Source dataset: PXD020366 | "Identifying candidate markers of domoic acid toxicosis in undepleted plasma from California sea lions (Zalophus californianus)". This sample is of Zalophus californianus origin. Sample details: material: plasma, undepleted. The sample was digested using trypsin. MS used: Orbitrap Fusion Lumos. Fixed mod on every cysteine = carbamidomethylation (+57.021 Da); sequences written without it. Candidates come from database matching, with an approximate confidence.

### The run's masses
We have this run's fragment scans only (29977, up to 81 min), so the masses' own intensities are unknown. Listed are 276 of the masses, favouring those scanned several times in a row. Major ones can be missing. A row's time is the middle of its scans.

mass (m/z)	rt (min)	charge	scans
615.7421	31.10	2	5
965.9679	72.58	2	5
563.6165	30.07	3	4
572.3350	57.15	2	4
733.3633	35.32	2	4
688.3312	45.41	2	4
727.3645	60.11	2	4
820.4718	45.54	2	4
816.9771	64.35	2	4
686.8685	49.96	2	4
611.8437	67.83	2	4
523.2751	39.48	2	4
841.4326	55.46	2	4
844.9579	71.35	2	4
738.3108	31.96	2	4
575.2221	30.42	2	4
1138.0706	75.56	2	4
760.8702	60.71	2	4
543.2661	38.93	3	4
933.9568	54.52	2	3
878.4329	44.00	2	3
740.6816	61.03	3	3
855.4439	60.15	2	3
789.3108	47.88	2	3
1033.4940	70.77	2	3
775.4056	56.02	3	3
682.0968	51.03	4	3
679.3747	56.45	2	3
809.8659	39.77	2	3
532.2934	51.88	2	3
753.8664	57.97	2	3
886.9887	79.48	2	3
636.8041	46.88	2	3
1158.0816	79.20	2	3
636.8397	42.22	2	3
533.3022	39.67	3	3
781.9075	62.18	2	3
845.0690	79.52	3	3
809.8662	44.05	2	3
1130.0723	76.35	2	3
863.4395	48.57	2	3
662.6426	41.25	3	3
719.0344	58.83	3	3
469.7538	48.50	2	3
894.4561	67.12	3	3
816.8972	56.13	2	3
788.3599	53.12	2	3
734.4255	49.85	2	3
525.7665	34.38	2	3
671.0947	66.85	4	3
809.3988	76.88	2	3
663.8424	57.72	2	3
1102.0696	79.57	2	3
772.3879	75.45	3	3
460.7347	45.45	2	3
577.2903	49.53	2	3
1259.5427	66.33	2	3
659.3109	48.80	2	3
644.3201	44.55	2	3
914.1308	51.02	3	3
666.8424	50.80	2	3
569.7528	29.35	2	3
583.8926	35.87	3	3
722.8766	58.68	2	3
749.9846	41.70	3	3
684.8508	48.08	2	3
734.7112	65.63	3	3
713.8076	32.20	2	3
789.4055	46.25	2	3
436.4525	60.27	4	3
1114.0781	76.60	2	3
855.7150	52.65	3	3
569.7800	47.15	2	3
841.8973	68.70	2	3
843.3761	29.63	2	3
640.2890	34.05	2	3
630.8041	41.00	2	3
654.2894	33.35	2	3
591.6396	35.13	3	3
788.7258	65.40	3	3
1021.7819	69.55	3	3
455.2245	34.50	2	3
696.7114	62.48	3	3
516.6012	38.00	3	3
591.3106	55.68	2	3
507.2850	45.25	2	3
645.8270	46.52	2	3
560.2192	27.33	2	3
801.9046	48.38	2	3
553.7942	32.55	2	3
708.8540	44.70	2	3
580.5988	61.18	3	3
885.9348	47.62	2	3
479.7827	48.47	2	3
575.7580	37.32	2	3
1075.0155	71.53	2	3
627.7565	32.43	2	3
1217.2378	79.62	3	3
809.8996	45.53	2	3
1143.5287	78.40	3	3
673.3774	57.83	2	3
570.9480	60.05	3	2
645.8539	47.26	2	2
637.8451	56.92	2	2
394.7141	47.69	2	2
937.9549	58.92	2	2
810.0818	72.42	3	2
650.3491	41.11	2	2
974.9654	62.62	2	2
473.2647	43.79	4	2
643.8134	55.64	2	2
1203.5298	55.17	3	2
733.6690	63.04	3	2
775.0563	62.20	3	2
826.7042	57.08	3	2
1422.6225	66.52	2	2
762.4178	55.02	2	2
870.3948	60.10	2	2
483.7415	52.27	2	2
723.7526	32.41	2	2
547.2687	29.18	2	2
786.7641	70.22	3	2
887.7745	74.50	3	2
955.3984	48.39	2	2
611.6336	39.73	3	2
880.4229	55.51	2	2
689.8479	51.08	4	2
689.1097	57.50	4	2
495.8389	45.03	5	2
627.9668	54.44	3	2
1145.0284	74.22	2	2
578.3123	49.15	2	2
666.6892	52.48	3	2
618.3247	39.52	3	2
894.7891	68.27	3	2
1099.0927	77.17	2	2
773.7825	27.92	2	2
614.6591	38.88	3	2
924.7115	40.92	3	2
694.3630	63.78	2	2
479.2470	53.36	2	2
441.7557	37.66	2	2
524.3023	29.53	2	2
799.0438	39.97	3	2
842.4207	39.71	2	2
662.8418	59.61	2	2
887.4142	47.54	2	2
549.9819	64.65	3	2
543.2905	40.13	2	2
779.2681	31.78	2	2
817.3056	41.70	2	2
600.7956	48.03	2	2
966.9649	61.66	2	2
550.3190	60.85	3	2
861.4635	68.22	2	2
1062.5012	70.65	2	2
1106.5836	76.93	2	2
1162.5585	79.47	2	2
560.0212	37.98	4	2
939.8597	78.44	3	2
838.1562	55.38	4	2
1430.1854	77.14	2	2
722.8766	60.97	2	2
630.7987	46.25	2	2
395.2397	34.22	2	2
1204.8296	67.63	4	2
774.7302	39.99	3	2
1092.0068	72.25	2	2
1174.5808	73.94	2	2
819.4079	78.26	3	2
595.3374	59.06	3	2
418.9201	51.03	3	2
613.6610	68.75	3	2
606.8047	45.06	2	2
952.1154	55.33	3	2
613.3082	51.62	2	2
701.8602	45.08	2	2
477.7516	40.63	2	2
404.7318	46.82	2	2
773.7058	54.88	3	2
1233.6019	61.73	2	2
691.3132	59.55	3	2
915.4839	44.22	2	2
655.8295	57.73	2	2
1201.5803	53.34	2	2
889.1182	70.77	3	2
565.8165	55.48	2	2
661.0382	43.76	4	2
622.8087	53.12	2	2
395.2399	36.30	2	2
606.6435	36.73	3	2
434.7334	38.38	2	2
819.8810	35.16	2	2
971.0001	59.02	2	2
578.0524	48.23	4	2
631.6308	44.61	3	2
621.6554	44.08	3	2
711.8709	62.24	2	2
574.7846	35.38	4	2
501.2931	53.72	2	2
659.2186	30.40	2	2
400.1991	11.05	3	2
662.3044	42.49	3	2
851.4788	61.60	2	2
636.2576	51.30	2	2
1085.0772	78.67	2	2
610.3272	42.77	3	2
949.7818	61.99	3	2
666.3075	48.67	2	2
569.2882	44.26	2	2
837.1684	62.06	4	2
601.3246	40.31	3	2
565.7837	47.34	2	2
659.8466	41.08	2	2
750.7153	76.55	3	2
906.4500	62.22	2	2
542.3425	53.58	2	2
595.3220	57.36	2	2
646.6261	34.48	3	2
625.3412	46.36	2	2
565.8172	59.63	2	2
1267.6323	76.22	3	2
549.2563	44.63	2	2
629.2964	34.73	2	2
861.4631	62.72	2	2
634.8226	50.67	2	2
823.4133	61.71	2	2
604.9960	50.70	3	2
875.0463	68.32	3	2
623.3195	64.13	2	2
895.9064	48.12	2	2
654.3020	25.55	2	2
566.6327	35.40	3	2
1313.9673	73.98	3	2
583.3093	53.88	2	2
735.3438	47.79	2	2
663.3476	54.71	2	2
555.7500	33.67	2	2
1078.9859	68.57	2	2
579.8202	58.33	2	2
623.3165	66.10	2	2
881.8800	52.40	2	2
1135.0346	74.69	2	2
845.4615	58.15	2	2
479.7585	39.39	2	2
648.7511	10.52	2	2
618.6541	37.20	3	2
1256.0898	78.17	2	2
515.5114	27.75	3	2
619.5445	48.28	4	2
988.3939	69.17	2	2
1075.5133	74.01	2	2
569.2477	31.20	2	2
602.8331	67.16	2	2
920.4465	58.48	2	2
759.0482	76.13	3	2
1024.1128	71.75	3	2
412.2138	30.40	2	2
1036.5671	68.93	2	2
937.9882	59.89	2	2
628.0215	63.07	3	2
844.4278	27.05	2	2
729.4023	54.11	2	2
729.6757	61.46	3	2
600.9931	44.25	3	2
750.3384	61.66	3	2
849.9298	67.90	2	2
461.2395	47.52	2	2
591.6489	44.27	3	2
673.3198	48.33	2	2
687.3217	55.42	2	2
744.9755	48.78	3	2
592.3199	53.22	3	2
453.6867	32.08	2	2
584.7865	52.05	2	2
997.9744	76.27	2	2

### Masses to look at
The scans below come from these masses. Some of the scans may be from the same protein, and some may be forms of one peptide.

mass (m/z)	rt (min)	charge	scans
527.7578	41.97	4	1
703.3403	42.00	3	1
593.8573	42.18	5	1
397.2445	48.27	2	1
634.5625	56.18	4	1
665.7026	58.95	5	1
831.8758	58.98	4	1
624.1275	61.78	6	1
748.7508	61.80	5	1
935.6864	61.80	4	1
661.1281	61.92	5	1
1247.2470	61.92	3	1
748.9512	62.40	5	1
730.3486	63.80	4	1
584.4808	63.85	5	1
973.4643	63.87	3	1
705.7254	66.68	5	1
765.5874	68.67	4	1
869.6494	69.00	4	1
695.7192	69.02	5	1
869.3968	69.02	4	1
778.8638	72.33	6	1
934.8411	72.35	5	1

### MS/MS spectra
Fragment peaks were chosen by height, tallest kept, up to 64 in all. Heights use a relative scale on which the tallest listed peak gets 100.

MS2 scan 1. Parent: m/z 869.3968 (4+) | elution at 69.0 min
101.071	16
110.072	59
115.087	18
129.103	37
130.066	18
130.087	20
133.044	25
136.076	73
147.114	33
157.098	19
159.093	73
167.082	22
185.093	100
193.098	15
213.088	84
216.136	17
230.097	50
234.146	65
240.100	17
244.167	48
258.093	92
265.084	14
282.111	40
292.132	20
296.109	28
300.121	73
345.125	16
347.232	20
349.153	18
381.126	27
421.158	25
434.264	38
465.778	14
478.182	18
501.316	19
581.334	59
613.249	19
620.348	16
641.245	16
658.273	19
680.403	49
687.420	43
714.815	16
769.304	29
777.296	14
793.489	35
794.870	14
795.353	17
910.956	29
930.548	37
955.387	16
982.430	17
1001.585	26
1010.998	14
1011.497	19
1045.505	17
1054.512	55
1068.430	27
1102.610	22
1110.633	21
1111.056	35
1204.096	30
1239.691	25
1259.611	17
Peak annotations: 147.114 -> y1 +K; 234.146 -> y2 +S; 347.232 -> y3 +L; 434.264 -> y4 +S; 581.334 -> y5 +F; 680.403 -> y6 +V; 793.489 -> y7 +L; 930.548 -> y8 +H; 465.778 -> y8 2+; 1001.585 -> y9 +A; 1239.691 -> y11 +HT; 620.348 -> y11 2+; 910.956 -> y16 2+; 1010.998 -> y18 2+ +AE; 1054.512 -> y19 2+ +S; 1111.056 -> y20 2+ +L; 1204.096 -> y21 2+ +W; 213.088 -> b2 +DP; 300.121 -> b3 +S; 777.296 -> b7; 129.103 -> y1-H2O; 130.087 -> y1-NH3; 216.136 -> y2-H2O; 1045.505 -> y19-H2O 2+; 1259.611 -> y22-NH3 2+; 282.111 -> b3-H2O; 185.093 -> a2; 230.097 -> internal-PC-CO; 258.093 -> internal-PC; 292.132 -> internal-YQ; 345.125 -> internal-SPC; 349.153 -> internal-GYQ; 381.126 -> internal-CYG; 421.158 -> internal-PCY; 478.182 -> internal-PCYG; 641.245 -> internal-PCYGY; 769.304 -> internal-PCYGYQ; 101.071 -> imm Q; 110.072 -> imm H; 133.044 -> imm C(cam); 136.076 -> imm Y; 159.093 -> imm W; 1011.497 -> y18 2+ isotope
Best candidate: DPSPCYGYQWLSAEHEEADHTAHLVFSLSK [99%]
Protein: Alpha-2-macroglobulin (LOC113922167, A0A6J2D0A8)

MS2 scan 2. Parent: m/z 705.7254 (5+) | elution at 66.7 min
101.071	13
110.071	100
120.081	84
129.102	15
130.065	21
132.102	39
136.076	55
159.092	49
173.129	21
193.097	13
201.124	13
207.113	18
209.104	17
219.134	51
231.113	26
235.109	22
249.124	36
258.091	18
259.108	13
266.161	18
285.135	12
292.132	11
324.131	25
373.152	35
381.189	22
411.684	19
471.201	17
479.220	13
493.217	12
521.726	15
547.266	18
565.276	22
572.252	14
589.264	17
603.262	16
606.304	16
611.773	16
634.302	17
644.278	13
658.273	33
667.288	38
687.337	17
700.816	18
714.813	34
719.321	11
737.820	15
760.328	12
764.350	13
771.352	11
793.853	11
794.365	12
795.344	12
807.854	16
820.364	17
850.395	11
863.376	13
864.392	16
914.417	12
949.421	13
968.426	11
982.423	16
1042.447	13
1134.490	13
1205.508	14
Peak annotations: 132.102 -> y1 +L; 219.134 -> y2 +S; 266.161 -> b2 +HK; 381.189 -> b3 +D; 565.276 -> b5 +PS; 411.684 -> b7 2+ +PC; 493.217 -> b8 2+ +Y; 1042.447 -> b9 +G; 521.726 -> b9 2+; 1205.508 -> b10 +Y; 603.262 -> b10 2+; 667.288 -> b11 2+ +Q; 760.328 -> b12 2+ +W; 201.124 -> y2-H2O; 231.113 -> b4-NH3 2+; 547.266 -> b5-H2O; 207.113 -> internal-FS-CO; 209.104 -> internal-AH; 235.109 -> internal-FS; 258.091 -> internal-PC; 292.132 -> internal-YQ; 324.131 -> internal-ADH; 101.071 -> imm Q; 110.071 -> imm H; 120.081 -> imm F; 136.076 -> imm Y; 159.092 -> imm W
Best candidate: HKDPSPCYGYQWLSAEHEEADHTAHLVFSL [90%]
Protein: Alpha-2-macroglobulin (LOC113922167, A0A6J2D0A8)

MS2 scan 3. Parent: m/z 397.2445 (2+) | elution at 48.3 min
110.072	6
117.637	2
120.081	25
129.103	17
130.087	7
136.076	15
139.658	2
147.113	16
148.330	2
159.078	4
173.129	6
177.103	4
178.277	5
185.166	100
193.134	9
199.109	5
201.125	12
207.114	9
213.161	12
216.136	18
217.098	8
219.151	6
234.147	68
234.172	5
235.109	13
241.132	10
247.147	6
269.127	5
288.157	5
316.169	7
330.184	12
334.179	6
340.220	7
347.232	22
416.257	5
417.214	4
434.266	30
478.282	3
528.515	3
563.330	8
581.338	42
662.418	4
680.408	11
Compared with scan 1, this peptide measures about 2681.08 Da lighter. Shared peaks include that scan's y1, y2, y3, y4, y5 and y6.
Peak annotations: 147.113 -> y1 +K; 234.147 -> y2 +S; 347.232 -> y3 +L; 434.266 -> y4 +S; 581.338 -> y5 +F; 680.408 -> y6 +V; 213.161 -> b2 +LV; 129.103 -> y1-H2O; 130.087 -> y1-NH3; 216.136 -> y2-H2O; 416.257 -> y4-H2O; 563.330 -> y5-H2O; 185.166 -> a2; 173.129 -> internal-SL-CO; 201.125 -> internal-SL; 207.114 -> internal-FS-CO; 217.098 -> internal-FS-H2O; 219.151 -> internal-VF-CO; 235.109 -> internal-FS; 247.147 -> internal-VF; 288.157 -> internal-SLS; 316.169 -> internal-VFS-H2O; 334.179 -> internal-VFS; 120.081 -> imm F
Best candidate: LVFSLSK [99%]
Protein: Alpha-2-macroglobulin (LOC113922167, A0A6J2D0A8)

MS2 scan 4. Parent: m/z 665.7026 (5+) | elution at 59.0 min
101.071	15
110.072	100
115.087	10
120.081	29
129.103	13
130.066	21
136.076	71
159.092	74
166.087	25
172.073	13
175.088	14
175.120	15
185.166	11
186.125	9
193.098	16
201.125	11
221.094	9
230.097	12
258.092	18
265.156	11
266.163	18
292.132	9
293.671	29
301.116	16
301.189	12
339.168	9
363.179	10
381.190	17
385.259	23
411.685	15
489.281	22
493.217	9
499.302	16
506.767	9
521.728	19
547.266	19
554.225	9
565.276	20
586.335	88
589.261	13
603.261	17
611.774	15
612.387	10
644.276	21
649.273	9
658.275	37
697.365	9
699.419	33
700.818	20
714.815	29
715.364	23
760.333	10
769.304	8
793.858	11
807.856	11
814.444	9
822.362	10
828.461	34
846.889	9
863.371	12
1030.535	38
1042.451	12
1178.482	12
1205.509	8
Compared with scan 2, the neutral mass is about 200.11 Da lighter. Recurring here: scan 2's b5, b7 2+, b8 2+, b9, b9 2+, b10, b10 2+ and b12 2+.
Peak annotations: 166.087 -> y1 +F; 265.156 -> y2 +V; 586.335 -> y5 +AHL; 293.671 -> y5 2+; 846.889 -> y15 2+; 266.163 -> b2 +HK; 381.190 -> b3 +D; 565.276 -> b5 +PS; 822.362 -> b7 +PC; 411.685 -> b7 2+; 493.217 -> b8 2+ +Y; 1042.451 -> b9 +G; 521.728 -> b9 2+; 1205.509 -> b10 +Y; 603.261 -> b10 2+; 760.333 -> b12 2+ +QW; 363.179 -> b3-H2O; 547.266 -> b5-H2O; 193.098 -> internal-YG-CO; 201.125 -> internal-LS; 221.094 -> internal-YG; 230.097 -> internal-PC-CO; 258.092 -> internal-PC; 292.132 -> internal-YQ; 769.304 -> internal-PCYGYQ; 101.071 -> imm Q; 110.072 -> imm H; 120.081 -> imm F; 136.076 -> imm Y; 159.092 -> imm W
Best candidate: HKDPSPCYGYQWLSAEHEEADHTAHLVF [90%]
Protein: Alpha-2-macroglobulin (LOC113922167, A0A6J2D0A8)

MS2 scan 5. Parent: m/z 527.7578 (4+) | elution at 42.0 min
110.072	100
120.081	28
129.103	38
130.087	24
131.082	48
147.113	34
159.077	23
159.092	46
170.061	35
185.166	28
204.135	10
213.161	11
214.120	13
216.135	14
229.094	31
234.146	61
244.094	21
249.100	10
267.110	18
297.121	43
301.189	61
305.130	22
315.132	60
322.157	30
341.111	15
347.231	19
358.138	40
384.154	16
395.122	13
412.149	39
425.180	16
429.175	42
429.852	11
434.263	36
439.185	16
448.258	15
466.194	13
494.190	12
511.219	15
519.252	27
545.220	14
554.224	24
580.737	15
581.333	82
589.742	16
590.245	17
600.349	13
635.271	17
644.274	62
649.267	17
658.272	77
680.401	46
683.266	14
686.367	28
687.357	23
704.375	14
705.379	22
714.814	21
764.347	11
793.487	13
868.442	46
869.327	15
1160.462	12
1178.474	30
Compared with scan 3, this peptide measures about 1314.53 Da heavier. Recurring here: that scan's y1, y2, y3, y4, y5 and y6.
Peak annotations: 147.113 -> y1 +K; 234.146 -> y2 +S; 347.231 -> y3 +L; 434.263 -> y4 +S; 581.333 -> y5 +F; 680.401 -> y6 +V; 793.487 -> y7 +L; 159.077 -> b2 +SA; 425.180 -> b4 +EH; 554.224 -> b5 +E; 683.266 -> b6 +E; 869.327 -> b8 +AD; 1178.474 -> b11 +HTA; 589.742 -> b11 2+; 658.272 -> b12 2+ +H; 439.185 -> b12 3+; 714.814 -> b13 2+ +L; 764.347 -> b14 2+ +V; 129.103 -> y1-H2O; 130.087 -> y1-NH3; 216.135 -> y2-H2O; 704.375 -> y13-H2O 2+; 545.220 -> b10-H2O 2+; 1160.462 -> b11-H2O; 580.737 -> b11-H2O 2+; 649.267 -> b12-H2O 2+; 131.082 -> a2; 185.166 -> internal-LV-CO; 213.161 -> internal-LV; 249.100 -> internal-EH-H2O; 267.110 -> internal-EH; 110.072 -> imm H; 120.081 -> imm F; 590.245 -> b11 2+ isotope
Best candidate: SAEHEEADHTAHLVFSLSK [99%]
Protein: Alpha-2-macroglobulin (LOC113922167, A0A6J2D0A8)

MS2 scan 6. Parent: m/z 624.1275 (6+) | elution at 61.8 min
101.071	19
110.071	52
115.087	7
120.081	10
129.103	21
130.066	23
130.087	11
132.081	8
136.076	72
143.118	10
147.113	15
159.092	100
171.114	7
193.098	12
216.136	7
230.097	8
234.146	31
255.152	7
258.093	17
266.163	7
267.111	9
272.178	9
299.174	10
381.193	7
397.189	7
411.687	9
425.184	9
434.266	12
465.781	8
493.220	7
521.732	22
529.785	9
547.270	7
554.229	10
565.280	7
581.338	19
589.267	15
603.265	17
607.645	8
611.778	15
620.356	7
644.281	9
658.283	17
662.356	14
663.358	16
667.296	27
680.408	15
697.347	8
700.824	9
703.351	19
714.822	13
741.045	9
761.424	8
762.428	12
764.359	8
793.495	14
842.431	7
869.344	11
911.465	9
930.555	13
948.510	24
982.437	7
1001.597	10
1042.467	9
Relative to scan 2, this peptide measures about 215.13 Da heavier. Recurring here: scan 2's b3, b5, b7 2+, b8 2+, b9, b9 2+, b10 2+ and b11 2+. Moved by the same mass: scan 2's y2 to 434.266 (y4 here).
Peak annotations: 147.113 -> y1 +K; 234.146 -> y2 +S; 434.266 -> y4 +SL; 581.338 -> y5 +F; 680.408 -> y6 +V; 793.495 -> y7 +L; 930.555 -> y8 +H; 465.781 -> y8 2+; 1001.597 -> y9 +A; 620.356 -> y11 2+ +HT; 842.431 -> y15 2+; 607.645 -> y16 3+ +H; 703.351 -> y19 3+ +SAE; 741.045 -> y20 3+ +L; 266.163 -> b2 +HK; 381.193 -> b3 +D; 565.280 -> b5 +PS; 411.687 -> b7 2+ +PC; 493.220 -> b8 2+ +Y; 1042.467 -> b9 +G; 521.732 -> b9 2+; 603.265 -> b10 2+ +Y; 667.296 -> b11 2+ +Q; 129.103 -> y1-H2O; 130.087 -> y1-NH3; 216.136 -> y2-H2O; 547.270 -> b5-H2O; 658.283 -> b11-H2O 2+; 230.097 -> internal-PC-CO; 258.093 -> internal-PC; 267.111 -> internal-EH; 425.184 -> internal-SAEH; 101.071 -> imm Q; 110.071 -> imm H; 120.081 -> imm F; 136.076 -> imm Y; 159.092 -> imm W
Best candidate: HKDPSPCYGYQWLSAEHEEADHTAHLVFSLSK [99%]
Protein: Alpha-2-macroglobulin (LOC113922167, A0A6J2D0A8)

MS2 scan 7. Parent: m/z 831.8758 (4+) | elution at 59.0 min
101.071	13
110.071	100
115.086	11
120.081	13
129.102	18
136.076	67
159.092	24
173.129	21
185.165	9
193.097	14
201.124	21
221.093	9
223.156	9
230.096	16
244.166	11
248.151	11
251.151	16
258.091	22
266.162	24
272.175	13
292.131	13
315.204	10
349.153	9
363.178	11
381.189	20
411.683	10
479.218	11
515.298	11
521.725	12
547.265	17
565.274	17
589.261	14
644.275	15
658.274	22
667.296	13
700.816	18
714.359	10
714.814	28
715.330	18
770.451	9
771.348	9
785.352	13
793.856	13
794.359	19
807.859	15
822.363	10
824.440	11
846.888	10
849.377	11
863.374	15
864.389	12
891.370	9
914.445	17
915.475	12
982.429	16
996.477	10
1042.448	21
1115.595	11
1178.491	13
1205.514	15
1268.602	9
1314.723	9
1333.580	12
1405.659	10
The same neutral mass as scan 4, at another charge and at about the same time. The peaks in common include that scan's b3, b5, b7, b7 2+, b9, b9 2+, b10 and y15 2+.
Peak annotations: 515.298 -> y4; 824.440 -> y7 +HTA; 1268.602 -> y11; 1405.659 -> y12 +H; 846.888 -> y15 2+ +SAE; 996.477 -> y17 2+ +WL; 266.162 -> b2 +HK; 381.189 -> b3 +D; 565.274 -> b5 +PS; 822.363 -> b7 +PC; 411.683 -> b7 2+; 1042.448 -> b9 +YG; 521.725 -> b9 2+; 1205.514 -> b10 +Y; 1333.580 -> b11 +Q; 667.296 -> b11 2+; 794.359 -> y14-H2O 2+; 248.151 -> b2-H2O; 363.178 -> b3-H2O; 547.265 -> b5-H2O; 658.274 -> b11-H2O 2+; 807.859 -> b13-H2O 2+; 173.129 -> internal-LS-CO; 193.097 -> internal-YG-CO; 201.124 -> internal-LS; 221.093 -> internal-YG; 223.156 -> internal-HL-CO; 230.096 -> internal-PC-CO; 251.151 -> internal-HL; 258.091 -> internal-PC; 292.131 -> internal-YQ; 349.153 -> internal-GYQ; 101.071 -> imm Q; 110.071 -> imm H; 120.081 -> imm F; 136.076 -> imm Y; 159.092 -> imm W
Best candidate: HKDPSPCYGYQWLSAEHEEADHTAHLVF [90%]
Protein: Alpha-2-macroglobulin (LOC113922167, A0A6J2D0A8)

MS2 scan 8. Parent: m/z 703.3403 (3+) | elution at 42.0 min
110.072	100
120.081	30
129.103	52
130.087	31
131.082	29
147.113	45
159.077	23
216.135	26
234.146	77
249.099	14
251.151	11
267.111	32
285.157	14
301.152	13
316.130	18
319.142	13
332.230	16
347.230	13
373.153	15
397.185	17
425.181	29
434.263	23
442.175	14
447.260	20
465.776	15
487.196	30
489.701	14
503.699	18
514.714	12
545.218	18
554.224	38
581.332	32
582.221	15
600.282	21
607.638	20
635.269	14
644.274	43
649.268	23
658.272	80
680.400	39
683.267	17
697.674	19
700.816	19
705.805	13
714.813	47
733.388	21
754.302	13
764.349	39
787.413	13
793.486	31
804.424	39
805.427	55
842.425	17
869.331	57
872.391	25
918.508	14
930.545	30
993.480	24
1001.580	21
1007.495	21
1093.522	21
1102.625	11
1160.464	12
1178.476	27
Same neutral mass as scan 5, at another charge and at about the same time. Recurring here: that scan's b14 2+, y1, y2, y3, y4, y5, y6 and y7.
Peak annotations: 147.113 -> y1 +K; 234.146 -> y2 +S; 347.230 -> y3 +L; 434.263 -> y4 +S; 581.332 -> y5 +F; 680.400 -> y6 +V; 793.486 -> y7 +L; 930.545 -> y8 +H; 465.776 -> y8 2+; 1001.580 -> y9 +A; 1102.625 -> y10 +T; 842.425 -> y15 2+; 607.638 -> y16 3+ +H; 159.077 -> b2 +SA; 425.181 -> b4 +EH; 554.224 -> b5 +E; 683.267 -> b6 +E; 754.302 -> b7 +A; 869.331 -> b8 +D; 503.699 -> b9 2+ +H; 1178.476 -> b11 +TA; 658.272 -> b12 2+ +H; 714.813 -> b13 2+ +L; 764.349 -> b14 2+ +V; 129.103 -> y1-H2O; 130.087 -> y1-NH3; 216.135 -> y2-H2O; 545.218 -> b10-H2O 2+; 1160.464 -> b11-H2O; 649.268 -> b12-H2O 2+; 705.805 -> b13-H2O 2+; 872.391 -> b16-H2O 2+; 131.082 -> a2; 397.185 -> a4; 697.674 -> precursor-NH3 3+; 249.099 -> internal-EH-H2O; 251.151 -> internal-HL; 267.111 -> internal-EH; 447.260 -> internal-LVFS; 110.072 -> imm H; 120.081 -> imm F
Best candidate: SAEHEEADHTAHLVFSLSK [99%]
Protein: Alpha-2-macroglobulin (LOC113922167, A0A6J2D0A8)

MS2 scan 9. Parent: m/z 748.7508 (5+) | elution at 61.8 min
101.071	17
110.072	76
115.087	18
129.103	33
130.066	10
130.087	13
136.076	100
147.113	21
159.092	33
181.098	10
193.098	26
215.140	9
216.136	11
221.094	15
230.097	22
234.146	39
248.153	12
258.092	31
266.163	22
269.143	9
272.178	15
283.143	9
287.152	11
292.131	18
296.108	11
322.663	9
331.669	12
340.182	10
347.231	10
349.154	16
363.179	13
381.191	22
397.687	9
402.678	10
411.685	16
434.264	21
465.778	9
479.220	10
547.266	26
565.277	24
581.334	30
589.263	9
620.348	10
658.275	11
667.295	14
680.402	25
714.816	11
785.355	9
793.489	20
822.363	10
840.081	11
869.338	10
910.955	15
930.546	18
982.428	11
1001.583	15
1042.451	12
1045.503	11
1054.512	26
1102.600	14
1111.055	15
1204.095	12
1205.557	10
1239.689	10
The same neutral mass as scan 6, in a different charge state and at about the same time. Recurring here: scan 6's y4, y5, y6, y7, y8, y8 2+, y9 and y11 2+.
Peak annotations: 147.113 -> y1 +K; 234.146 -> y2 +S; 347.231 -> y3 +L; 434.264 -> y4 +S; 581.334 -> y5 +F; 680.402 -> y6 +V; 793.489 -> y7 +L; 930.546 -> y8 +H; 465.778 -> y8 2+; 1001.583 -> y9 +A; 1239.689 -> y11 +HT; 620.348 -> y11 2+; 910.955 -> y16 2+; 1054.512 -> y19 2+ +SAE; 1111.055 -> y20 2+ +L; 1204.095 -> y21 2+ +W; 266.163 -> b2 +HK; 381.191 -> b3 +D; 565.277 -> b5 +PS; 283.143 -> b5 2+; 331.669 -> b6 2+ +P; 822.363 -> b7 +C; 411.685 -> b7 2+; 1042.451 -> b9 +YG; 667.295 -> b11 2+ +YQ; 129.103 -> y1-H2O; 130.087 -> y1-NH3; 216.136 -> y2-H2O; 1045.503 -> y19-H2O 2+; 248.153 -> b2-H2O; 363.179 -> b3-H2O; 547.266 -> b5-H2O; 322.663 -> b6-H2O 2+; 402.678 -> b7-H2O 2+; 193.098 -> internal-YG-CO; 221.094 -> internal-YG; 230.097 -> internal-PC-CO; 258.092 -> internal-PC; 292.131 -> internal-YQ; 349.154 -> internal-GYQ; 101.071 -> imm Q; 110.072 -> imm H; 136.076 -> imm Y; 159.092 -> imm W
Best candidate: HKDPSPCYGYQWLSAEHEEADHTAHLVFSLSK [99%]
Protein: Alpha-2-macroglobulin (LOC113922167, A0A6J2D0A8)

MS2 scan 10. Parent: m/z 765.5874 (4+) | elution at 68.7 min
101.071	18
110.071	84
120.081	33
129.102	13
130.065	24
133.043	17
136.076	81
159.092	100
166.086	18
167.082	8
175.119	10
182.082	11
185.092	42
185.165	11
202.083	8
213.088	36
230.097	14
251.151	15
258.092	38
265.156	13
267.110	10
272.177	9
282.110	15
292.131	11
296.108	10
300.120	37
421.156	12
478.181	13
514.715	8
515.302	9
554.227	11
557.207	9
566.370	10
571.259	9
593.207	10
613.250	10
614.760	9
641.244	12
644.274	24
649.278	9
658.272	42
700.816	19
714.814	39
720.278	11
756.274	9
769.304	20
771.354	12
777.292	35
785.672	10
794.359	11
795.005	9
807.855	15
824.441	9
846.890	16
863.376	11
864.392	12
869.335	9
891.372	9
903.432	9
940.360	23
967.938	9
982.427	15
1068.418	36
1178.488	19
Compared with scan 7, this peptide measures about 265.15 Da lighter. Shared peaks include scan 7's y4, y7 and y15 2+. Moved by the same mass: scan 7's b5 to 300.120 (b3 here), b7 to 557.207 (b5 here), b9 to 777.292 (b7 here), b10 to 940.360 (b8 here), b11 to 1068.418 (b9 here).
Peak annotations: 166.086 -> y1 +F; 265.156 -> y2 +V; 515.302 -> y4 +HL; 824.441 -> y7 +HTA; 846.890 -> y15 2+; 903.432 -> y16 2+ +L; 213.088 -> b2 +DP; 300.120 -> b3 +S; 557.207 -> b5 +PC; 720.278 -> b6 +Y; 777.292 -> b7 +G; 940.360 -> b8 +Y; 1068.418 -> b9 +Q; 794.359 -> y14-H2O 2+; 282.110 -> b3-H2O; 1178.488 -> b20-NH3 2+; 185.092 -> a2; 230.097 -> internal-PC-CO; 251.151 -> internal-HL; 258.092 -> internal-PC; 267.110 -> internal-EH; 292.131 -> internal-YQ; 421.156 -> internal-PCY; 478.181 -> internal-PCYG; 641.244 -> internal-PCYGY; 769.304 -> internal-PCYGYQ; 101.071 -> imm Q; 110.071 -> imm H; 120.081 -> imm F; 133.043 -> imm C(cam); 136.076 -> imm Y; 159.092 -> imm W
Best candidate: DPSPCYGYQWLSAEHEEADHTAHLVF [98%]
Protein: Alpha-2-macroglobulin (LOC113922167, A0A6J2D0A8)

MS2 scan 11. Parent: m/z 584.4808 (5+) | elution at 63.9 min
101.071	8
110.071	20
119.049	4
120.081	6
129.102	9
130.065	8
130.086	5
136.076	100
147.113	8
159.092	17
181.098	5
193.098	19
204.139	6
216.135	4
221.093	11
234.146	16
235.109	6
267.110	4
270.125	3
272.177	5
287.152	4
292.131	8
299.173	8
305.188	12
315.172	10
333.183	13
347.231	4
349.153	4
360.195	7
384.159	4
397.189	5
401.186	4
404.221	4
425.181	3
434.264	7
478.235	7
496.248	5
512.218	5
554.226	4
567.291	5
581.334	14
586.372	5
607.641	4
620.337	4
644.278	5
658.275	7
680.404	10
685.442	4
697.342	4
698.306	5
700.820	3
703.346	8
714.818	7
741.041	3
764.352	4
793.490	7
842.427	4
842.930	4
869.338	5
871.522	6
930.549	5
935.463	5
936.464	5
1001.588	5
Compared with scan 1, the neutral mass is about 556.19 Da lighter. Recurring here: that scan's y2, y3, y4, y5, y6, y7, y8 and y9.
Peak annotations: 147.113 -> y1 +K; 234.146 -> y2 +S; 347.231 -> y3 +L; 434.264 -> y4 +S; 581.334 -> y5 +F; 680.404 -> y6 +V; 793.490 -> y7 +L; 930.549 -> y8 +H; 1001.588 -> y9 +A; 842.427 -> y15 2+; 607.641 -> y16 3+ +H; 703.346 -> y19 3+ +SAE; 741.041 -> y20 3+ +L; 221.093 -> b2 +YG; 384.159 -> b3 +Y; 512.218 -> b4 +Q; 698.306 -> b5 +W; 129.102 -> y1-H2O; 130.086 -> y1-NH3; 216.135 -> y2-H2O; 193.098 -> a2; 235.109 -> internal-FS; 267.110 -> internal-EH; 292.131 -> internal-YQ; 349.153 -> internal-GYQ; 425.181 -> internal-SAEH; 101.071 -> imm Q; 110.071 -> imm H; 120.081 -> imm F; 136.076 -> imm Y; 159.092 -> imm W; 842.930 -> y15 2+ isotope
Best candidate: YGYQWLSAEHEEADHTAHLVFSLSK [99%]
Protein: Alpha-2-macroglobulin (LOC113922167, A0A6J2D0A8)

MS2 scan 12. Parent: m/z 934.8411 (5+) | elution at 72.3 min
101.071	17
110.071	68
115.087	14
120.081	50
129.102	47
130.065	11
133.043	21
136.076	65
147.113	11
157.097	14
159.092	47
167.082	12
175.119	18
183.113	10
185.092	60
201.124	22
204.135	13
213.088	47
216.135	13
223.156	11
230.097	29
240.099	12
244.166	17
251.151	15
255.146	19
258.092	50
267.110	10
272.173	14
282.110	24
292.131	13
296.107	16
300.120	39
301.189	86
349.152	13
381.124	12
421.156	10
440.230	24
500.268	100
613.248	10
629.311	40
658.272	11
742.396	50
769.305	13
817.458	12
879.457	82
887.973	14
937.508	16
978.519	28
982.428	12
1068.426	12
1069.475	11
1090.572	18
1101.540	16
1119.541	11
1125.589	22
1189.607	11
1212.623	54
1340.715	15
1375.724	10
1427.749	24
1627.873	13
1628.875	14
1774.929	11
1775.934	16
Peak annotations: 175.119 -> y1 +R; 272.173 -> y2 +P; 500.268 -> y4 +PM; 629.311 -> y5 +E; 742.396 -> y6 +L; 879.457 -> y7 +H; 440.230 -> y7 2+; 978.519 -> y8 +V; 1125.589 -> y9 +F; 1212.623 -> y10 +S; 1340.715 -> y11 +K; 1427.749 -> y12 +S; 1627.873 -> y14 +SL; 1774.929 -> y15 +F; 887.973 -> y15 2+; 937.508 -> y16 2+ +V; 213.088 -> b2 +DP; 300.120 -> b3 +S; 1068.426 -> b9; 255.146 -> y2-NH3; 282.110 -> b3-H2O; 185.092 -> a2; 183.113 -> internal-LS-H2O; 201.124 -> internal-LS; 216.135 -> internal-SK; 223.156 -> internal-HL-CO; 230.097 -> internal-PC-CO; 251.151 -> internal-HL; 258.092 -> internal-PC; 267.110 -> internal-EH; 292.131 -> internal-YQ; 349.152 -> internal-GYQ; 381.124 -> internal-CYG; 421.156 -> internal-PCY; 769.305 -> internal-PCYGYQ; 101.071 -> imm Q; 110.071 -> imm H; 120.081 -> imm F; 133.043 -> imm C(cam); 136.076 -> imm Y; 159.092 -> imm W; 1628.875 -> y14 isotope; 1775.934 -> y15 isotope
Best candidate: DPSPCYGYQWLSAEHEEADHTAHLVFSLSKSFVHLEPMPR selected as M+2 [90%]
Protein: Alpha-2-macroglobulin (LOC113922167, A0A6J2D0A8)

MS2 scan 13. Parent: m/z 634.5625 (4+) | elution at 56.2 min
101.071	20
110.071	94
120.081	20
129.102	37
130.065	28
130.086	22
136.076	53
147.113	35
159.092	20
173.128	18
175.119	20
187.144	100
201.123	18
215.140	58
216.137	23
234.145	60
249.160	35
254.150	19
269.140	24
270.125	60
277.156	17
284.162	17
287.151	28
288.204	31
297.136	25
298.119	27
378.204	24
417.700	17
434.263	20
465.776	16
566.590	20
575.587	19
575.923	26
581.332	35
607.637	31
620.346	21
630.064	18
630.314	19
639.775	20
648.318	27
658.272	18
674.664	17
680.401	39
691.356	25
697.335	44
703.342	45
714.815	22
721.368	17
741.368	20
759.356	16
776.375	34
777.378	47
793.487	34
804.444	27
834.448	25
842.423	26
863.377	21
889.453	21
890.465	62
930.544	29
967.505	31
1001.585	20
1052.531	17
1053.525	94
Compared with scan 11, the neutral mass is about 383.15 Da lighter. Shared peaks include that scan's y5, y6, y7, y8, y9, y15 2+, y16 3+ and y19 3+.
Peak annotations: 147.113 -> y1 +K; 234.145 -> y2 +S; 434.263 -> y4 +SL; 581.332 -> y5 +F; 680.401 -> y6 +V; 793.487 -> y7 +L; 930.544 -> y8 +H; 465.776 -> y8 2+; 1001.585 -> y9 +A; 620.346 -> y11 2+ +HT; 842.423 -> y15 2+; 607.637 -> y16 3+ +H; 703.342 -> y19 3+ +SAE; 129.102 -> y1-H2O; 130.086 -> y1-NH3; 216.137 -> y2-H2O; 297.136 -> b2-H2O; 298.119 -> b2-NH3; 697.335 -> b6-H2O; 417.700 -> b7-H2O 2+; 639.775 -> b11-H2O 2+; 863.377 -> b15-NH3 2+; 101.071 -> a1; 287.151 -> a2; 630.064 -> precursor-H2O 4+; 630.314 -> precursor-NH3 4+; 173.128 -> internal-LS-CO; 201.123 -> internal-LS; 110.071 -> imm H; 120.081 -> imm F; 159.092 -> imm W
Best candidate: QWLSAEHEEADHTAHLVFSLSK [99%]
Protein: Alpha-2-macroglobulin (LOC113922167, A0A6J2D0A8)

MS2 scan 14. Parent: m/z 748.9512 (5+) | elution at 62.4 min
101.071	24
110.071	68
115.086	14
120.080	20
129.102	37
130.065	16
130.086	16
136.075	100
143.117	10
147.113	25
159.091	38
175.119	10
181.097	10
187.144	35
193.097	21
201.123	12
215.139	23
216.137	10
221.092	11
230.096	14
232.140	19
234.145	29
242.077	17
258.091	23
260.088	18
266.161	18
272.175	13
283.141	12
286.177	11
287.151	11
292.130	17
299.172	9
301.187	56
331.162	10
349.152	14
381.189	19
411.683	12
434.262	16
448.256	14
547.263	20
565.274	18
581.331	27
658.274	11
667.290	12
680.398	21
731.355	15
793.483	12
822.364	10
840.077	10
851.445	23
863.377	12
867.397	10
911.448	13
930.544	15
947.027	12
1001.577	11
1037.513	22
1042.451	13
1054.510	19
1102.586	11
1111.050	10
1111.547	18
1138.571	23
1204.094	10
Peak annotations: 147.113 -> y1 +K; 234.145 -> y2 +S; 434.262 -> y4 +SL; 581.331 -> y5 +F; 680.398 -> y6 +V; 793.483 -> y7 +L; 930.544 -> y8 +H; 1001.577 -> y9 +A; 1054.510 -> y19 2+; 1111.050 -> y20 2+ +L; 1204.094 -> y21 2+ +W; 266.161 -> b2 +HK; 381.189 -> b3 +D; 565.274 -> b5 +PS; 283.141 -> b5 2+; 822.364 -> b7 +PC; 411.683 -> b7 2+; 1042.451 -> b9 +YG; 667.290 -> b11 2+ +YQ; 129.102 -> y1-H2O; 130.086 -> y1-NH3; 216.137 -> y2-H2O; 547.263 -> b5-H2O; 658.274 -> b11-H2O 2+; 193.097 -> internal-YG-CO; 201.123 -> internal-LS; 221.092 -> internal-YG; 230.096 -> internal-PC-CO; 258.091 -> internal-PC; 292.130 -> internal-YQ; 349.152 -> internal-GYQ; 101.071 -> imm Q; 110.071 -> imm H; 120.080 -> imm F; 136.075 -> imm Y; 159.091 -> imm W; 1111.547 -> y20 2+ isotope
Best candidate: HKDPSPCYGYQWLSAEHEEADHTAHLVFSLSK selected as M+1 [99%]
Protein: Alpha-2-macroglobulin (LOC113922167, A0A6J2D0A8)

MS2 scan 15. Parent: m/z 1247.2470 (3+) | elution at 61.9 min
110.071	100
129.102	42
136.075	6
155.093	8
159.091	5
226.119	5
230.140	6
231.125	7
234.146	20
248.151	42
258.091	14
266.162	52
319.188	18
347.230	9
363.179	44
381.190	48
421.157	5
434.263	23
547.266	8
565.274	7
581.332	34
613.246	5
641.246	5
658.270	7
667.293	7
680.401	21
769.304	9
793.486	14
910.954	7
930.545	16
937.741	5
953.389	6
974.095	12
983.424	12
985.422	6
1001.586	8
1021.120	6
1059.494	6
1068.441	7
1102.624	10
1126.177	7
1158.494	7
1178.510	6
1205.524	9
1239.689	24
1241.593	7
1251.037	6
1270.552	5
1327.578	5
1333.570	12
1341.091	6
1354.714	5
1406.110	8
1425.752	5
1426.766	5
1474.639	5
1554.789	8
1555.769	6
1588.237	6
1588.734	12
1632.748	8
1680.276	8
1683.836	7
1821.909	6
The same neutral mass as scan 9, in a different charge state and at about the same time. Recurring here: scan 9's y4, y5, y6, y7, y8, y9, y11 and y16 2+.
Peak annotations: 234.146 -> y2 +SK; 347.230 -> y3 +L; 434.263 -> y4 +S; 581.332 -> y5 +F; 680.401 -> y6 +V; 793.486 -> y7 +L; 930.545 -> y8 +H; 1001.586 -> y9 +A; 1102.624 -> y10 +T; 1239.689 -> y11 +H; 1354.714 -> y12 +D; 1425.752 -> y13 +A; 1554.789 -> y14 +E; 1683.836 -> y15 +E; 910.954 -> y16 2+ +H; 1588.237 -> y27 2+; 1680.276 -> y29 2+ +PS; 266.162 -> b2 +HK; 381.190 -> b3 +D; 565.274 -> b5 +PS; 985.422 -> b8 +PCY; 1333.570 -> b11 +GYQ; 667.293 -> b11 2+; 1251.037 -> b21 2+; 129.102 -> y1-H2O; 248.151 -> b2-H2O; 363.179 -> b3-H2O; 547.266 -> b5-H2O; 258.091 -> internal-PC; 421.157 -> internal-PCY; 769.304 -> internal-PCYGYQ; 110.071 -> imm H; 136.075 -> imm Y; 159.091 -> imm W; 1426.766 -> y13 isotope; 1588.734 -> y27 2+ isotope
Best candidate: HKDPSPCYGYQWLSAEHEEADHTAHLVFSLSK [99%]
Protein: Alpha-2-macroglobulin (LOC113922167, A0A6J2D0A8)

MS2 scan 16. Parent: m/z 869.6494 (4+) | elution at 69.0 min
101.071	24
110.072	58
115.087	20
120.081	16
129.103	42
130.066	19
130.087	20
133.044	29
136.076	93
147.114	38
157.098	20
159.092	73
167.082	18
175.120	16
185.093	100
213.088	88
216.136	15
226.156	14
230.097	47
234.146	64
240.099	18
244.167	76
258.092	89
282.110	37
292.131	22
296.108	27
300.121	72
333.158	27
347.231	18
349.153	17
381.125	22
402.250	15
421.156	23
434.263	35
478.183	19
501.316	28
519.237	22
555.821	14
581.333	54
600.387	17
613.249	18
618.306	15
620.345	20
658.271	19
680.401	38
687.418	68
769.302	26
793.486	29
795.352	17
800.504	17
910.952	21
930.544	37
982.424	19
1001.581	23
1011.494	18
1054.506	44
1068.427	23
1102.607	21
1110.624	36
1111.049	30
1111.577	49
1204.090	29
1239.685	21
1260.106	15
Peak annotations: 147.114 -> y1 +K; 234.146 -> y2 +S; 347.231 -> y3 +L; 434.263 -> y4 +S; 581.333 -> y5 +F; 680.401 -> y6 +V; 793.486 -> y7 +L; 930.544 -> y8 +H; 1001.581 -> y9 +A; 1239.685 -> y11 +HT; 620.345 -> y11 2+; 910.952 -> y16 2+; 1054.506 -> y19 2+ +SAE; 1111.049 -> y20 2+ +L; 1204.090 -> y21 2+ +W; 213.088 -> b2 +DP; 300.121 -> b3 +S; 129.103 -> y1-H2O; 130.087 -> y1-NH3; 216.136 -> y2-H2O; 282.110 -> b3-H2O; 185.093 -> a2; 230.097 -> internal-PC-CO; 258.092 -> internal-PC; 292.131 -> internal-YQ; 349.153 -> internal-GYQ; 381.125 -> internal-CYG; 421.156 -> internal-PCY; 769.302 -> internal-PCYGYQ; 101.071 -> imm Q; 110.072 -> imm H; 120.081 -> imm F; 133.044 -> imm C(cam); 136.076 -> imm Y; 159.092 -> imm W
Best candidate: DPSPCYGYQWLSAEHEEADHTAHLVFSLSK selected as M+1 [99%]
Protein: Alpha-2-macroglobulin (LOC113922167, A0A6J2D0A8)

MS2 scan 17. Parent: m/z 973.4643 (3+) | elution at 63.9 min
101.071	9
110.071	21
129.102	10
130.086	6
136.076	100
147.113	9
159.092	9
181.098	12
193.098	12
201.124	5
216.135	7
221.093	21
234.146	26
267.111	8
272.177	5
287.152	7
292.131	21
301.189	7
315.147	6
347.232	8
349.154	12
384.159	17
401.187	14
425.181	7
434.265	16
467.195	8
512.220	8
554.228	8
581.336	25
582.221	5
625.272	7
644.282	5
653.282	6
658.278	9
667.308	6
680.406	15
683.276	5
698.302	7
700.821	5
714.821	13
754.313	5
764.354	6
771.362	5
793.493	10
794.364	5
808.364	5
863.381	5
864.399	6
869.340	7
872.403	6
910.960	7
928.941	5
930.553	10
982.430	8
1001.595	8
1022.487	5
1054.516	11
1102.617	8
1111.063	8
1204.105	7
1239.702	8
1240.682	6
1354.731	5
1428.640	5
Same neutral mass as scan 11, in a different charge state and at about the same time. Shared peaks include that scan's y2, y3, y4, y5, y6, y7, y8 and y9.
Peak annotations: 147.113 -> y1 +K; 234.146 -> y2 +S; 347.232 -> y3 +L; 434.265 -> y4 +S; 581.336 -> y5 +F; 680.406 -> y6 +V; 793.493 -> y7 +L; 930.553 -> y8 +H; 1001.595 -> y9 +A; 1239.702 -> y11 +HT; 1354.731 -> y12 +D; 910.960 -> y16 2+; 1054.516 -> y19 2+ +SAE; 1111.063 -> y20 2+ +L; 1204.105 -> y21 2+ +W; 221.093 -> b2 +YG; 384.159 -> b3 +Y; 512.220 -> b4 +Q; 698.302 -> b5 +W; 129.102 -> y1-H2O; 130.086 -> y1-NH3; 216.135 -> y2-H2O; 794.364 -> b6-NH3; 193.098 -> a2; 201.124 -> internal-LS; 267.111 -> internal-EH; 287.152 -> internal-QW-CO; 292.131 -> internal-YQ; 315.147 -> internal-QW; 349.154 -> internal-GYQ; 425.181 -> internal-SAEH; 467.195 -> internal-AEHE; 101.071 -> imm Q; 110.071 -> imm H; 136.076 -> imm Y; 159.092 -> imm W
Best candidate: YGYQWLSAEHEEADHTAHLVFSLSK [99%]
Protein: Alpha-2-macroglobulin (LOC113922167, A0A6J2D0A8)

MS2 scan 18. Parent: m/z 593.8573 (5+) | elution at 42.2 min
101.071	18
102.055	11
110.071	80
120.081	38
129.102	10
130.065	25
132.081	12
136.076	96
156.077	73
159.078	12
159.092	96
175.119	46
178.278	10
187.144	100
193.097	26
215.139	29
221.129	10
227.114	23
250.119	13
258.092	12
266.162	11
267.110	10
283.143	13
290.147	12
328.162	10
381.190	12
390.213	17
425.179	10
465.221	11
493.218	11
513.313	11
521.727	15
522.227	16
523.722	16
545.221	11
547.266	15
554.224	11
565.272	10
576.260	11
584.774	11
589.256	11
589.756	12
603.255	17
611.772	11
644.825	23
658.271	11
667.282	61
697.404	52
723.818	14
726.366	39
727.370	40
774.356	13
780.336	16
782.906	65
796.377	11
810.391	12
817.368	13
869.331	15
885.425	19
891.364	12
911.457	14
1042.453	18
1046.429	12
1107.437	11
Compared with scan 7, this peptide measures about 359.22 Da lighter. Shared peaks include scan 7's b2, b3, b5, b9, b9 2+ and b11 2+. Shifted by that mass: that scan's y4 to 156.077 (y1 here), y7 to 465.221 (y4 here), y12 to 1046.429 (y9 here).
Peak annotations: 156.077 -> y1 +H; 227.114 -> y2 +A; 328.162 -> y3 +T; 465.221 -> y4 +H; 780.336 -> y7 +EAD; 1046.429 -> y9 +HE; 523.722 -> y9 2+; 723.818 -> y13 2+; 266.162 -> b2 +HK; 381.190 -> b3 +D; 565.272 -> b5 +PS; 283.143 -> b5 2+; 493.218 -> b8 2+ +PCY; 1042.453 -> b9 +G; 521.727 -> b9 2+; 603.255 -> b10 2+ +Y; 667.282 -> b11 2+ +Q; 891.364 -> y8-H2O; 547.266 -> b5-H2O; 658.271 -> b11-H2O 2+; 159.078 -> internal-SA; 258.092 -> internal-PC; 267.110 -> internal-EH; 425.179 -> internal-SAEH; 101.071 -> imm Q; 102.055 -> imm E; 110.071 -> imm H; 136.076 -> imm Y; 159.092 -> imm W; 522.227 -> b9 2+ isotope
Best candidate: HKDPSPCYGYQWLSAEHEEADHTAH [99%]
Protein: Alpha-2-macroglobulin (LOC113922167, A0A6J2D0A8)

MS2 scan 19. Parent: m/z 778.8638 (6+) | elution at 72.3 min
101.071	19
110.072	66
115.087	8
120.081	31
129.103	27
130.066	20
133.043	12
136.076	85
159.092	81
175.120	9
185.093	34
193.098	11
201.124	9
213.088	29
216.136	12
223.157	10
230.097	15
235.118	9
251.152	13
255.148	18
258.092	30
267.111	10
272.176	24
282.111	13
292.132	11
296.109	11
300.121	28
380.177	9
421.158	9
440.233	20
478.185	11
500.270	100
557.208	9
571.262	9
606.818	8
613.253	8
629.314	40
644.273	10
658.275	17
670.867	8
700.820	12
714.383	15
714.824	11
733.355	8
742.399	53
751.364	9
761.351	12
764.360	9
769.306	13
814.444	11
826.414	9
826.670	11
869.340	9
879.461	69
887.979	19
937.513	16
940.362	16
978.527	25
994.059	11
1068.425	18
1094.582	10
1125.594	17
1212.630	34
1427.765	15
Against scan 10, this peptide measures about 1608.82 Da heavier. The peaks in common include scan 10's b2, b3, b5, b8 and b9.
Peak annotations: 175.120 -> y1 +R; 272.176 -> y2 +P; 500.270 -> y4 +PM; 629.314 -> y5 +E; 742.399 -> y6 +L; 879.461 -> y7 +H; 440.233 -> y7 2+; 978.527 -> y8 +V; 1125.594 -> y9 +F; 1212.630 -> y10 +S; 606.818 -> y10 2+; 670.867 -> y11 2+ +K; 1427.765 -> y12 +S; 714.383 -> y12 2+; 814.444 -> y14 2+ +SL; 887.979 -> y15 2+ +F; 937.513 -> y16 2+ +V; 994.059 -> y17 2+ +L; 213.088 -> b2 +DP; 300.121 -> b3 +S; 557.208 -> b5 +PC; 940.362 -> b8 +YGY; 1068.425 -> b9 +Q; 255.148 -> y2-NH3; 282.111 -> b3-H2O; 185.093 -> a2; 201.124 -> internal-LS; 216.136 -> internal-SK; 223.157 -> internal-HL-CO; 230.097 -> internal-PC-CO; 251.152 -> internal-HL; 258.092 -> internal-PC; 267.111 -> internal-EH; 292.132 -> internal-YQ; 421.158 -> internal-PCY; 769.306 -> internal-PCYGYQ; 101.071 -> imm Q; 110.072 -> imm H; 120.081 -> imm F; 133.043 -> imm C(cam); 136.076 -> imm Y; 159.092 -> imm W
Best candidate: DPSPCYGYQWLSAEHEEADHTAHLVFSLSKSFVHLEPMPR [90%]
Protein: Alpha-2-macroglobulin (LOC113922167, A0A6J2D0A8)

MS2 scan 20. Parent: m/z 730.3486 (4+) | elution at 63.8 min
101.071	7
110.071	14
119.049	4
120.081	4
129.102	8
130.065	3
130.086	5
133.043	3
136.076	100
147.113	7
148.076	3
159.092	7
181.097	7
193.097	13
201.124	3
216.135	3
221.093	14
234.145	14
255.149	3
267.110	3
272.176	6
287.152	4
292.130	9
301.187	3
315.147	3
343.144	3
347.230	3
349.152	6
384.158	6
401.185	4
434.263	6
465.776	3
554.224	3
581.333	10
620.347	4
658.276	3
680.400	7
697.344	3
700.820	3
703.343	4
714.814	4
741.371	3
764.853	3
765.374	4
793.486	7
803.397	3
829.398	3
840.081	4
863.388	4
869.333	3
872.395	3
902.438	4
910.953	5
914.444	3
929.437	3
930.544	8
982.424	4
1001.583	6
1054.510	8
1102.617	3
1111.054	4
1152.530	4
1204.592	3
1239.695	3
The same neutral mass as scan 11, at another charge and at about the same time. Recurring here: scan 11's y3, y4, y5, y6, y7, y8, y9 and y19 3+.
Peak annotations: 147.113 -> y1 +K; 234.145 -> y2 +S; 347.230 -> y3 +L; 434.263 -> y4 +S; 581.333 -> y5 +F; 680.400 -> y6 +V; 793.486 -> y7 +L; 930.544 -> y8 +H; 465.776 -> y8 2+; 1001.583 -> y9 +A; 1239.695 -> y11 +HT; 620.347 -> y11 2+; 910.953 -> y16 2+; 1054.510 -> y19 2+ +SAE; 703.343 -> y19 3+; 1111.054 -> y20 2+ +L; 221.093 -> b2 +YG; 384.158 -> b3 +Y; 129.102 -> y1-H2O; 130.086 -> y1-NH3; 216.135 -> y2-H2O; 902.438 -> y16-NH3 2+; 193.097 -> a2; 201.124 -> internal-LS; 267.110 -> internal-EH; 287.152 -> internal-QW-CO; 292.130 -> internal-YQ; 315.147 -> internal-QW; 349.152 -> internal-GYQ; 101.071 -> imm Q; 110.071 -> imm H; 120.081 -> imm F; 136.076 -> imm Y; 159.092 -> imm W
Best candidate: YGYQWLSAEHEEADHTAHLVFSLSK [99%]
Protein: Alpha-2-macroglobulin (LOC113922167, A0A6J2D0A8)

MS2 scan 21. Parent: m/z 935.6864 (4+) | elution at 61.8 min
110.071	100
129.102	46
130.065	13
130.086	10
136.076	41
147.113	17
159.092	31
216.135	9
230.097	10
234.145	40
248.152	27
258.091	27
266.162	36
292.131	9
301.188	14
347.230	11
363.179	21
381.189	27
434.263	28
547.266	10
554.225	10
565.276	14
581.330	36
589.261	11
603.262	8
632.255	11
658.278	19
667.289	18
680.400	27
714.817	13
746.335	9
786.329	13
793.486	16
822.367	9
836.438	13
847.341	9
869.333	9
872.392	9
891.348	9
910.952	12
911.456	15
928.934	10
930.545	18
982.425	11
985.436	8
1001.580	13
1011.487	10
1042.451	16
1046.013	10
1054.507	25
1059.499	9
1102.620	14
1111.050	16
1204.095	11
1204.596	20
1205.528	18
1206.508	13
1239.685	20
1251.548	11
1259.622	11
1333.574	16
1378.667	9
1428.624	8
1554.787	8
The same neutral mass as scan 9, in a different charge state and at about the same time. The peaks in common include scan 9's y7, y8, y9, y11, y16 2+, y19 2+, y20 2+ and y21 2+.
Peak annotations: 147.113 -> y1 +K; 234.145 -> y2 +S; 347.230 -> y3 +L; 434.263 -> y4 +S; 581.330 -> y5 +F; 680.400 -> y6 +V; 793.486 -> y7 +L; 930.545 -> y8 +H; 1001.580 -> y9 +A; 1102.620 -> y10 +T; 1239.685 -> y11 +H; 1554.787 -> y14 +EAD; 910.952 -> y16 2+ +HE; 1054.507 -> y19 2+ +SAE; 1111.050 -> y20 2+ +L; 1204.095 -> y21 2+ +W; 266.162 -> b2 +HK; 381.189 -> b3 +D; 565.276 -> b5 +PS; 822.367 -> b7 +PC; 985.436 -> b8 +Y; 1042.451 -> b9 +G; 603.262 -> b10 2+ +Y; 1333.574 -> b11 +Q; 667.289 -> b11 2+; 129.102 -> y1-H2O; 130.086 -> y1-NH3; 216.135 -> y2-H2O; 1259.622 -> y22-NH3 2+; 248.152 -> b2-H2O; 363.179 -> b3-H2O; 547.266 -> b5-H2O; 658.278 -> b11-H2O 2+; 230.097 -> internal-PC-CO; 258.091 -> internal-PC; 292.131 -> internal-YQ; 110.071 -> imm H; 136.076 -> imm Y; 159.092 -> imm W; 911.456 -> y16 2+ isotope; 1204.596 -> y21 2+ isotope
Best candidate: HKDPSPCYGYQWLSAEHEEADHTAHLVFSLSK [99%]
Protein: Alpha-2-macroglobulin (LOC113922167, A0A6J2D0A8)

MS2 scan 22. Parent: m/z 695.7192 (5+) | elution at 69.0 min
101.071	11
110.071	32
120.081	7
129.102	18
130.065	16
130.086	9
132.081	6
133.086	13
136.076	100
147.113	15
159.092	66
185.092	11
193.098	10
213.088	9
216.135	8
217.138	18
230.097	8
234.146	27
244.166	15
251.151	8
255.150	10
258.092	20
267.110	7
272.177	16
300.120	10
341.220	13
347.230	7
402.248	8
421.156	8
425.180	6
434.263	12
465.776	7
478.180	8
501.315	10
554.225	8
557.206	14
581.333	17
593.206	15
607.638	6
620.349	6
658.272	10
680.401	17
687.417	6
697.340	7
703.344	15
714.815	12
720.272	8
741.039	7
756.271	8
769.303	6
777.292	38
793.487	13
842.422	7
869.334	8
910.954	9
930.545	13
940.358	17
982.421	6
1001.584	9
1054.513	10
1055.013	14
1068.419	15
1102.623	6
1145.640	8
Same neutral mass as scan 1, in a different charge state and at about the same time. Recurring here: that scan's y6, y7, y8, y8 2+, y9, y11 2+, y16 2+ and y19 2+.
Peak annotations: 147.113 -> y1 +K; 234.146 -> y2 +S; 347.230 -> y3 +L; 434.263 -> y4 +S; 581.333 -> y5 +F; 680.401 -> y6 +V; 793.487 -> y7 +L; 930.545 -> y8 +H; 465.776 -> y8 2+; 1001.584 -> y9 +A; 1102.623 -> y10 +T; 620.349 -> y11 2+ +H; 842.422 -> y15 2+; 910.954 -> y16 2+ +H; 607.638 -> y16 3+; 1054.513 -> y19 2+ +SAE; 703.344 -> y19 3+; 741.039 -> y20 3+ +L; 213.088 -> b2 +DP; 300.120 -> b3 +S; 557.206 -> b5 +PC; 720.272 -> b6 +Y; 777.292 -> b7 +G; 940.358 -> b8 +Y; 1068.419 -> b9 +Q; 129.102 -> y1-H2O; 130.086 -> y1-NH3; 216.135 -> y2-H2O; 185.092 -> a2; 230.097 -> internal-PC-CO; 251.151 -> internal-HL; 258.092 -> internal-PC; 267.110 -> internal-EH; 421.156 -> internal-PCY; 425.180 -> internal-SAEH; 478.180 -> internal-PCYG; 769.303 -> internal-PCYGYQ; 101.071 -> imm Q; 110.071 -> imm H; 120.081 -> imm F; 136.076 -> imm Y; 159.092 -> imm W; 1055.013 -> y19 2+ isotope
Best candidate: DPSPCYGYQWLSAEHEEADHTAHLVFSLSK [99%]
Protein: Alpha-2-macroglobulin (LOC113922167, A0A6J2D0A8)

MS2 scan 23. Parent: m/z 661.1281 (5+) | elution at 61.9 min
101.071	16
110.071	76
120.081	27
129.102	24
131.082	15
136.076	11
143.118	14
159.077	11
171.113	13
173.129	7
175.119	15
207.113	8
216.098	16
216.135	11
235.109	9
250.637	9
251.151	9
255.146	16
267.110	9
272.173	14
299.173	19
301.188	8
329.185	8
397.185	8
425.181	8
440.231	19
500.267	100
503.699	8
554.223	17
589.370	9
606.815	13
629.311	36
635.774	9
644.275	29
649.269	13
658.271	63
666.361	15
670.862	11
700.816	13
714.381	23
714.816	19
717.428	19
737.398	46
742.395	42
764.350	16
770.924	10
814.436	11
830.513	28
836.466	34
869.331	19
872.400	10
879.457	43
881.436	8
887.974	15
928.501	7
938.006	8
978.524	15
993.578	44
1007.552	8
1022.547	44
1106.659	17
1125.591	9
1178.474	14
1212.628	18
Compared with scan 5, the neutral mass is about 1193.60 Da heavier. The peaks in common include scan 5's b2, b4, b5, b8, b11, b12 2+, b13 2+ and b14 2+.
Peak annotations: 175.119 -> y1 +R; 272.173 -> y2 +P; 500.267 -> y4 +PM; 250.637 -> y4 2+; 629.311 -> y5 +E; 742.395 -> y6 +L; 879.457 -> y7 +H; 440.231 -> y7 2+; 978.524 -> y8 +V; 1125.591 -> y9 +F; 1212.628 -> y10 +S; 606.815 -> y10 2+; 670.862 -> y11 2+ +K; 714.381 -> y12 2+ +S; 770.924 -> y13 2+ +L; 814.436 -> y14 2+ +S; 887.974 -> y15 2+ +F; 159.077 -> b2 +SA; 425.181 -> b4 +EH; 554.223 -> b5 +E; 869.331 -> b8 +EAD; 503.699 -> b9 2+ +H; 1178.474 -> b11 +TA; 658.271 -> b12 2+ +H; 714.816 -> b13 2+ +L; 764.350 -> b14 2+ +V; 255.146 -> y2-NH3; 928.501 -> y16-H2O 2+; 649.269 -> b12-H2O 2+; 872.400 -> b16-H2O 2+; 131.082 -> a2; 397.185 -> a4; 207.113 -> internal-FS-CO; 216.135 -> internal-SK; 235.109 -> internal-FS; 251.151 -> internal-HL; 267.110 -> internal-EH; 110.071 -> imm H; 120.081 -> imm F
Best candidate: SAEHEEADHTAHLVFSLSKSFVHLEPMPR [99%]
Protein: Alpha-2-macroglobulin (LOC113922167, A0A6J2D0A8)

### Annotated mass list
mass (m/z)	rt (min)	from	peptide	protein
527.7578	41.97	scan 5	SAEHEEADHTAHLVFSLSK	Alpha-2-macroglobulin (A0A6J2D0A8)
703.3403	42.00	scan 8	SAEHEEADHTAHLVFSLSK	Alpha-2-macroglobulin (A0A6J2D0A8)
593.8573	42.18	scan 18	HKDPSPCYGYQWLSAEHEEADHTAH	Alpha-2-macroglobulin (A0A6J2D0A8)
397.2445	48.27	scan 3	LVFSLSK	Alpha-2-macroglobulin (A0A6J2D0A8)
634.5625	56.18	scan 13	QWLSAEHEEADHTAHLVFSLSK	Alpha-2-macroglobulin (A0A6J2D0A8)
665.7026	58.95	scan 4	HKDPSPCYGYQWLSAEHEEADHTAHLVF	Alpha-2-macroglobulin (A0A6J2D0A8)
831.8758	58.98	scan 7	HKDPSPCYGYQWLSAEHEEADHTAHLVF	Alpha-2-macroglobulin (A0A6J2D0A8)
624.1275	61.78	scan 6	HKDPSPCYGYQWLSAEHEEADHTAHLVFSLSK	Alpha-2-macroglobulin (A0A6J2D0A8)
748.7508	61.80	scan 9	HKDPSPCYGYQWLSAEHEEADHTAHLVFSLSK	Alpha-2-macroglobulin (A0A6J2D0A8)
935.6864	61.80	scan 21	HKDPSPCYGYQWLSAEHEEADHTAHLVFSLSK	Alpha-2-macroglobulin (A0A6J2D0A8)
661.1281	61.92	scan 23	SAEHEEADHTAHLVFSLSKSFVHLEPMPR	Alpha-2-macroglobulin (A0A6J2D0A8)
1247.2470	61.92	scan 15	HKDPSPCYGYQWLSAEHEEADHTAHLVFSLSK	Alpha-2-macroglobulin (A0A6J2D0A8)
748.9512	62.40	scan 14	HKDPSPCYGYQWLSAEHEEADHTAHLVFSLSK selected as M+1	Alpha-2-macroglobulin (A0A6J2D0A8)
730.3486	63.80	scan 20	YGYQWLSAEHEEADHTAHLVFSLSK	Alpha-2-macroglobulin (A0A6J2D0A8)
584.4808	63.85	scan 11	YGYQWLSAEHEEADHTAHLVFSLSK	Alpha-2-macroglobulin (A0A6J2D0A8)
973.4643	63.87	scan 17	YGYQWLSAEHEEADHTAHLVFSLSK	Alpha-2-macroglobulin (A0A6J2D0A8)
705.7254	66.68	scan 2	HKDPSPCYGYQWLSAEHEEADHTAHLVFSL	Alpha-2-macroglobulin (A0A6J2D0A8)
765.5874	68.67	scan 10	DPSPCYGYQWLSAEHEEADHTAHLVF	Alpha-2-macroglobulin (A0A6J2D0A8)
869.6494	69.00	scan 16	DPSPCYGYQWLSAEHEEADHTAHLVFSLSK selected as M+1	Alpha-2-macroglobulin (A0A6J2D0A8)
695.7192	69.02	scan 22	DPSPCYGYQWLSAEHEEADHTAHLVFSLSK	Alpha-2-macroglobulin (A0A6J2D0A8)
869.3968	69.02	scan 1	DPSPCYGYQWLSAEHEEADHTAHLVFSLSK	Alpha-2-macroglobulin (A0A6J2D0A8)
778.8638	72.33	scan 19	DPSPCYGYQWLSAEHEEADHTAHLVFSLSKSFVHLEPMPR	Alpha-2-macroglobulin (A0A6J2D0A8)
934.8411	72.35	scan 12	DPSPCYGYQWLSAEHEEADHTAHLVFSLSKSFVHLEPMPR selected as M+2	Alpha-2-macroglobulin (A0A6J2D0A8)

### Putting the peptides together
- Scans 1, 2, 3, 4, 5, 6, 7, 8, 9, 10, 11, 12, 13, 14, 15, 16, 17, 18, 19, 20, 21, 22 and 23: 12 peptides of Alpha-2-macroglobulin (LOC113922167, A0A6J2D0A8). These scans cover residues 425-466 of its 1480 residues.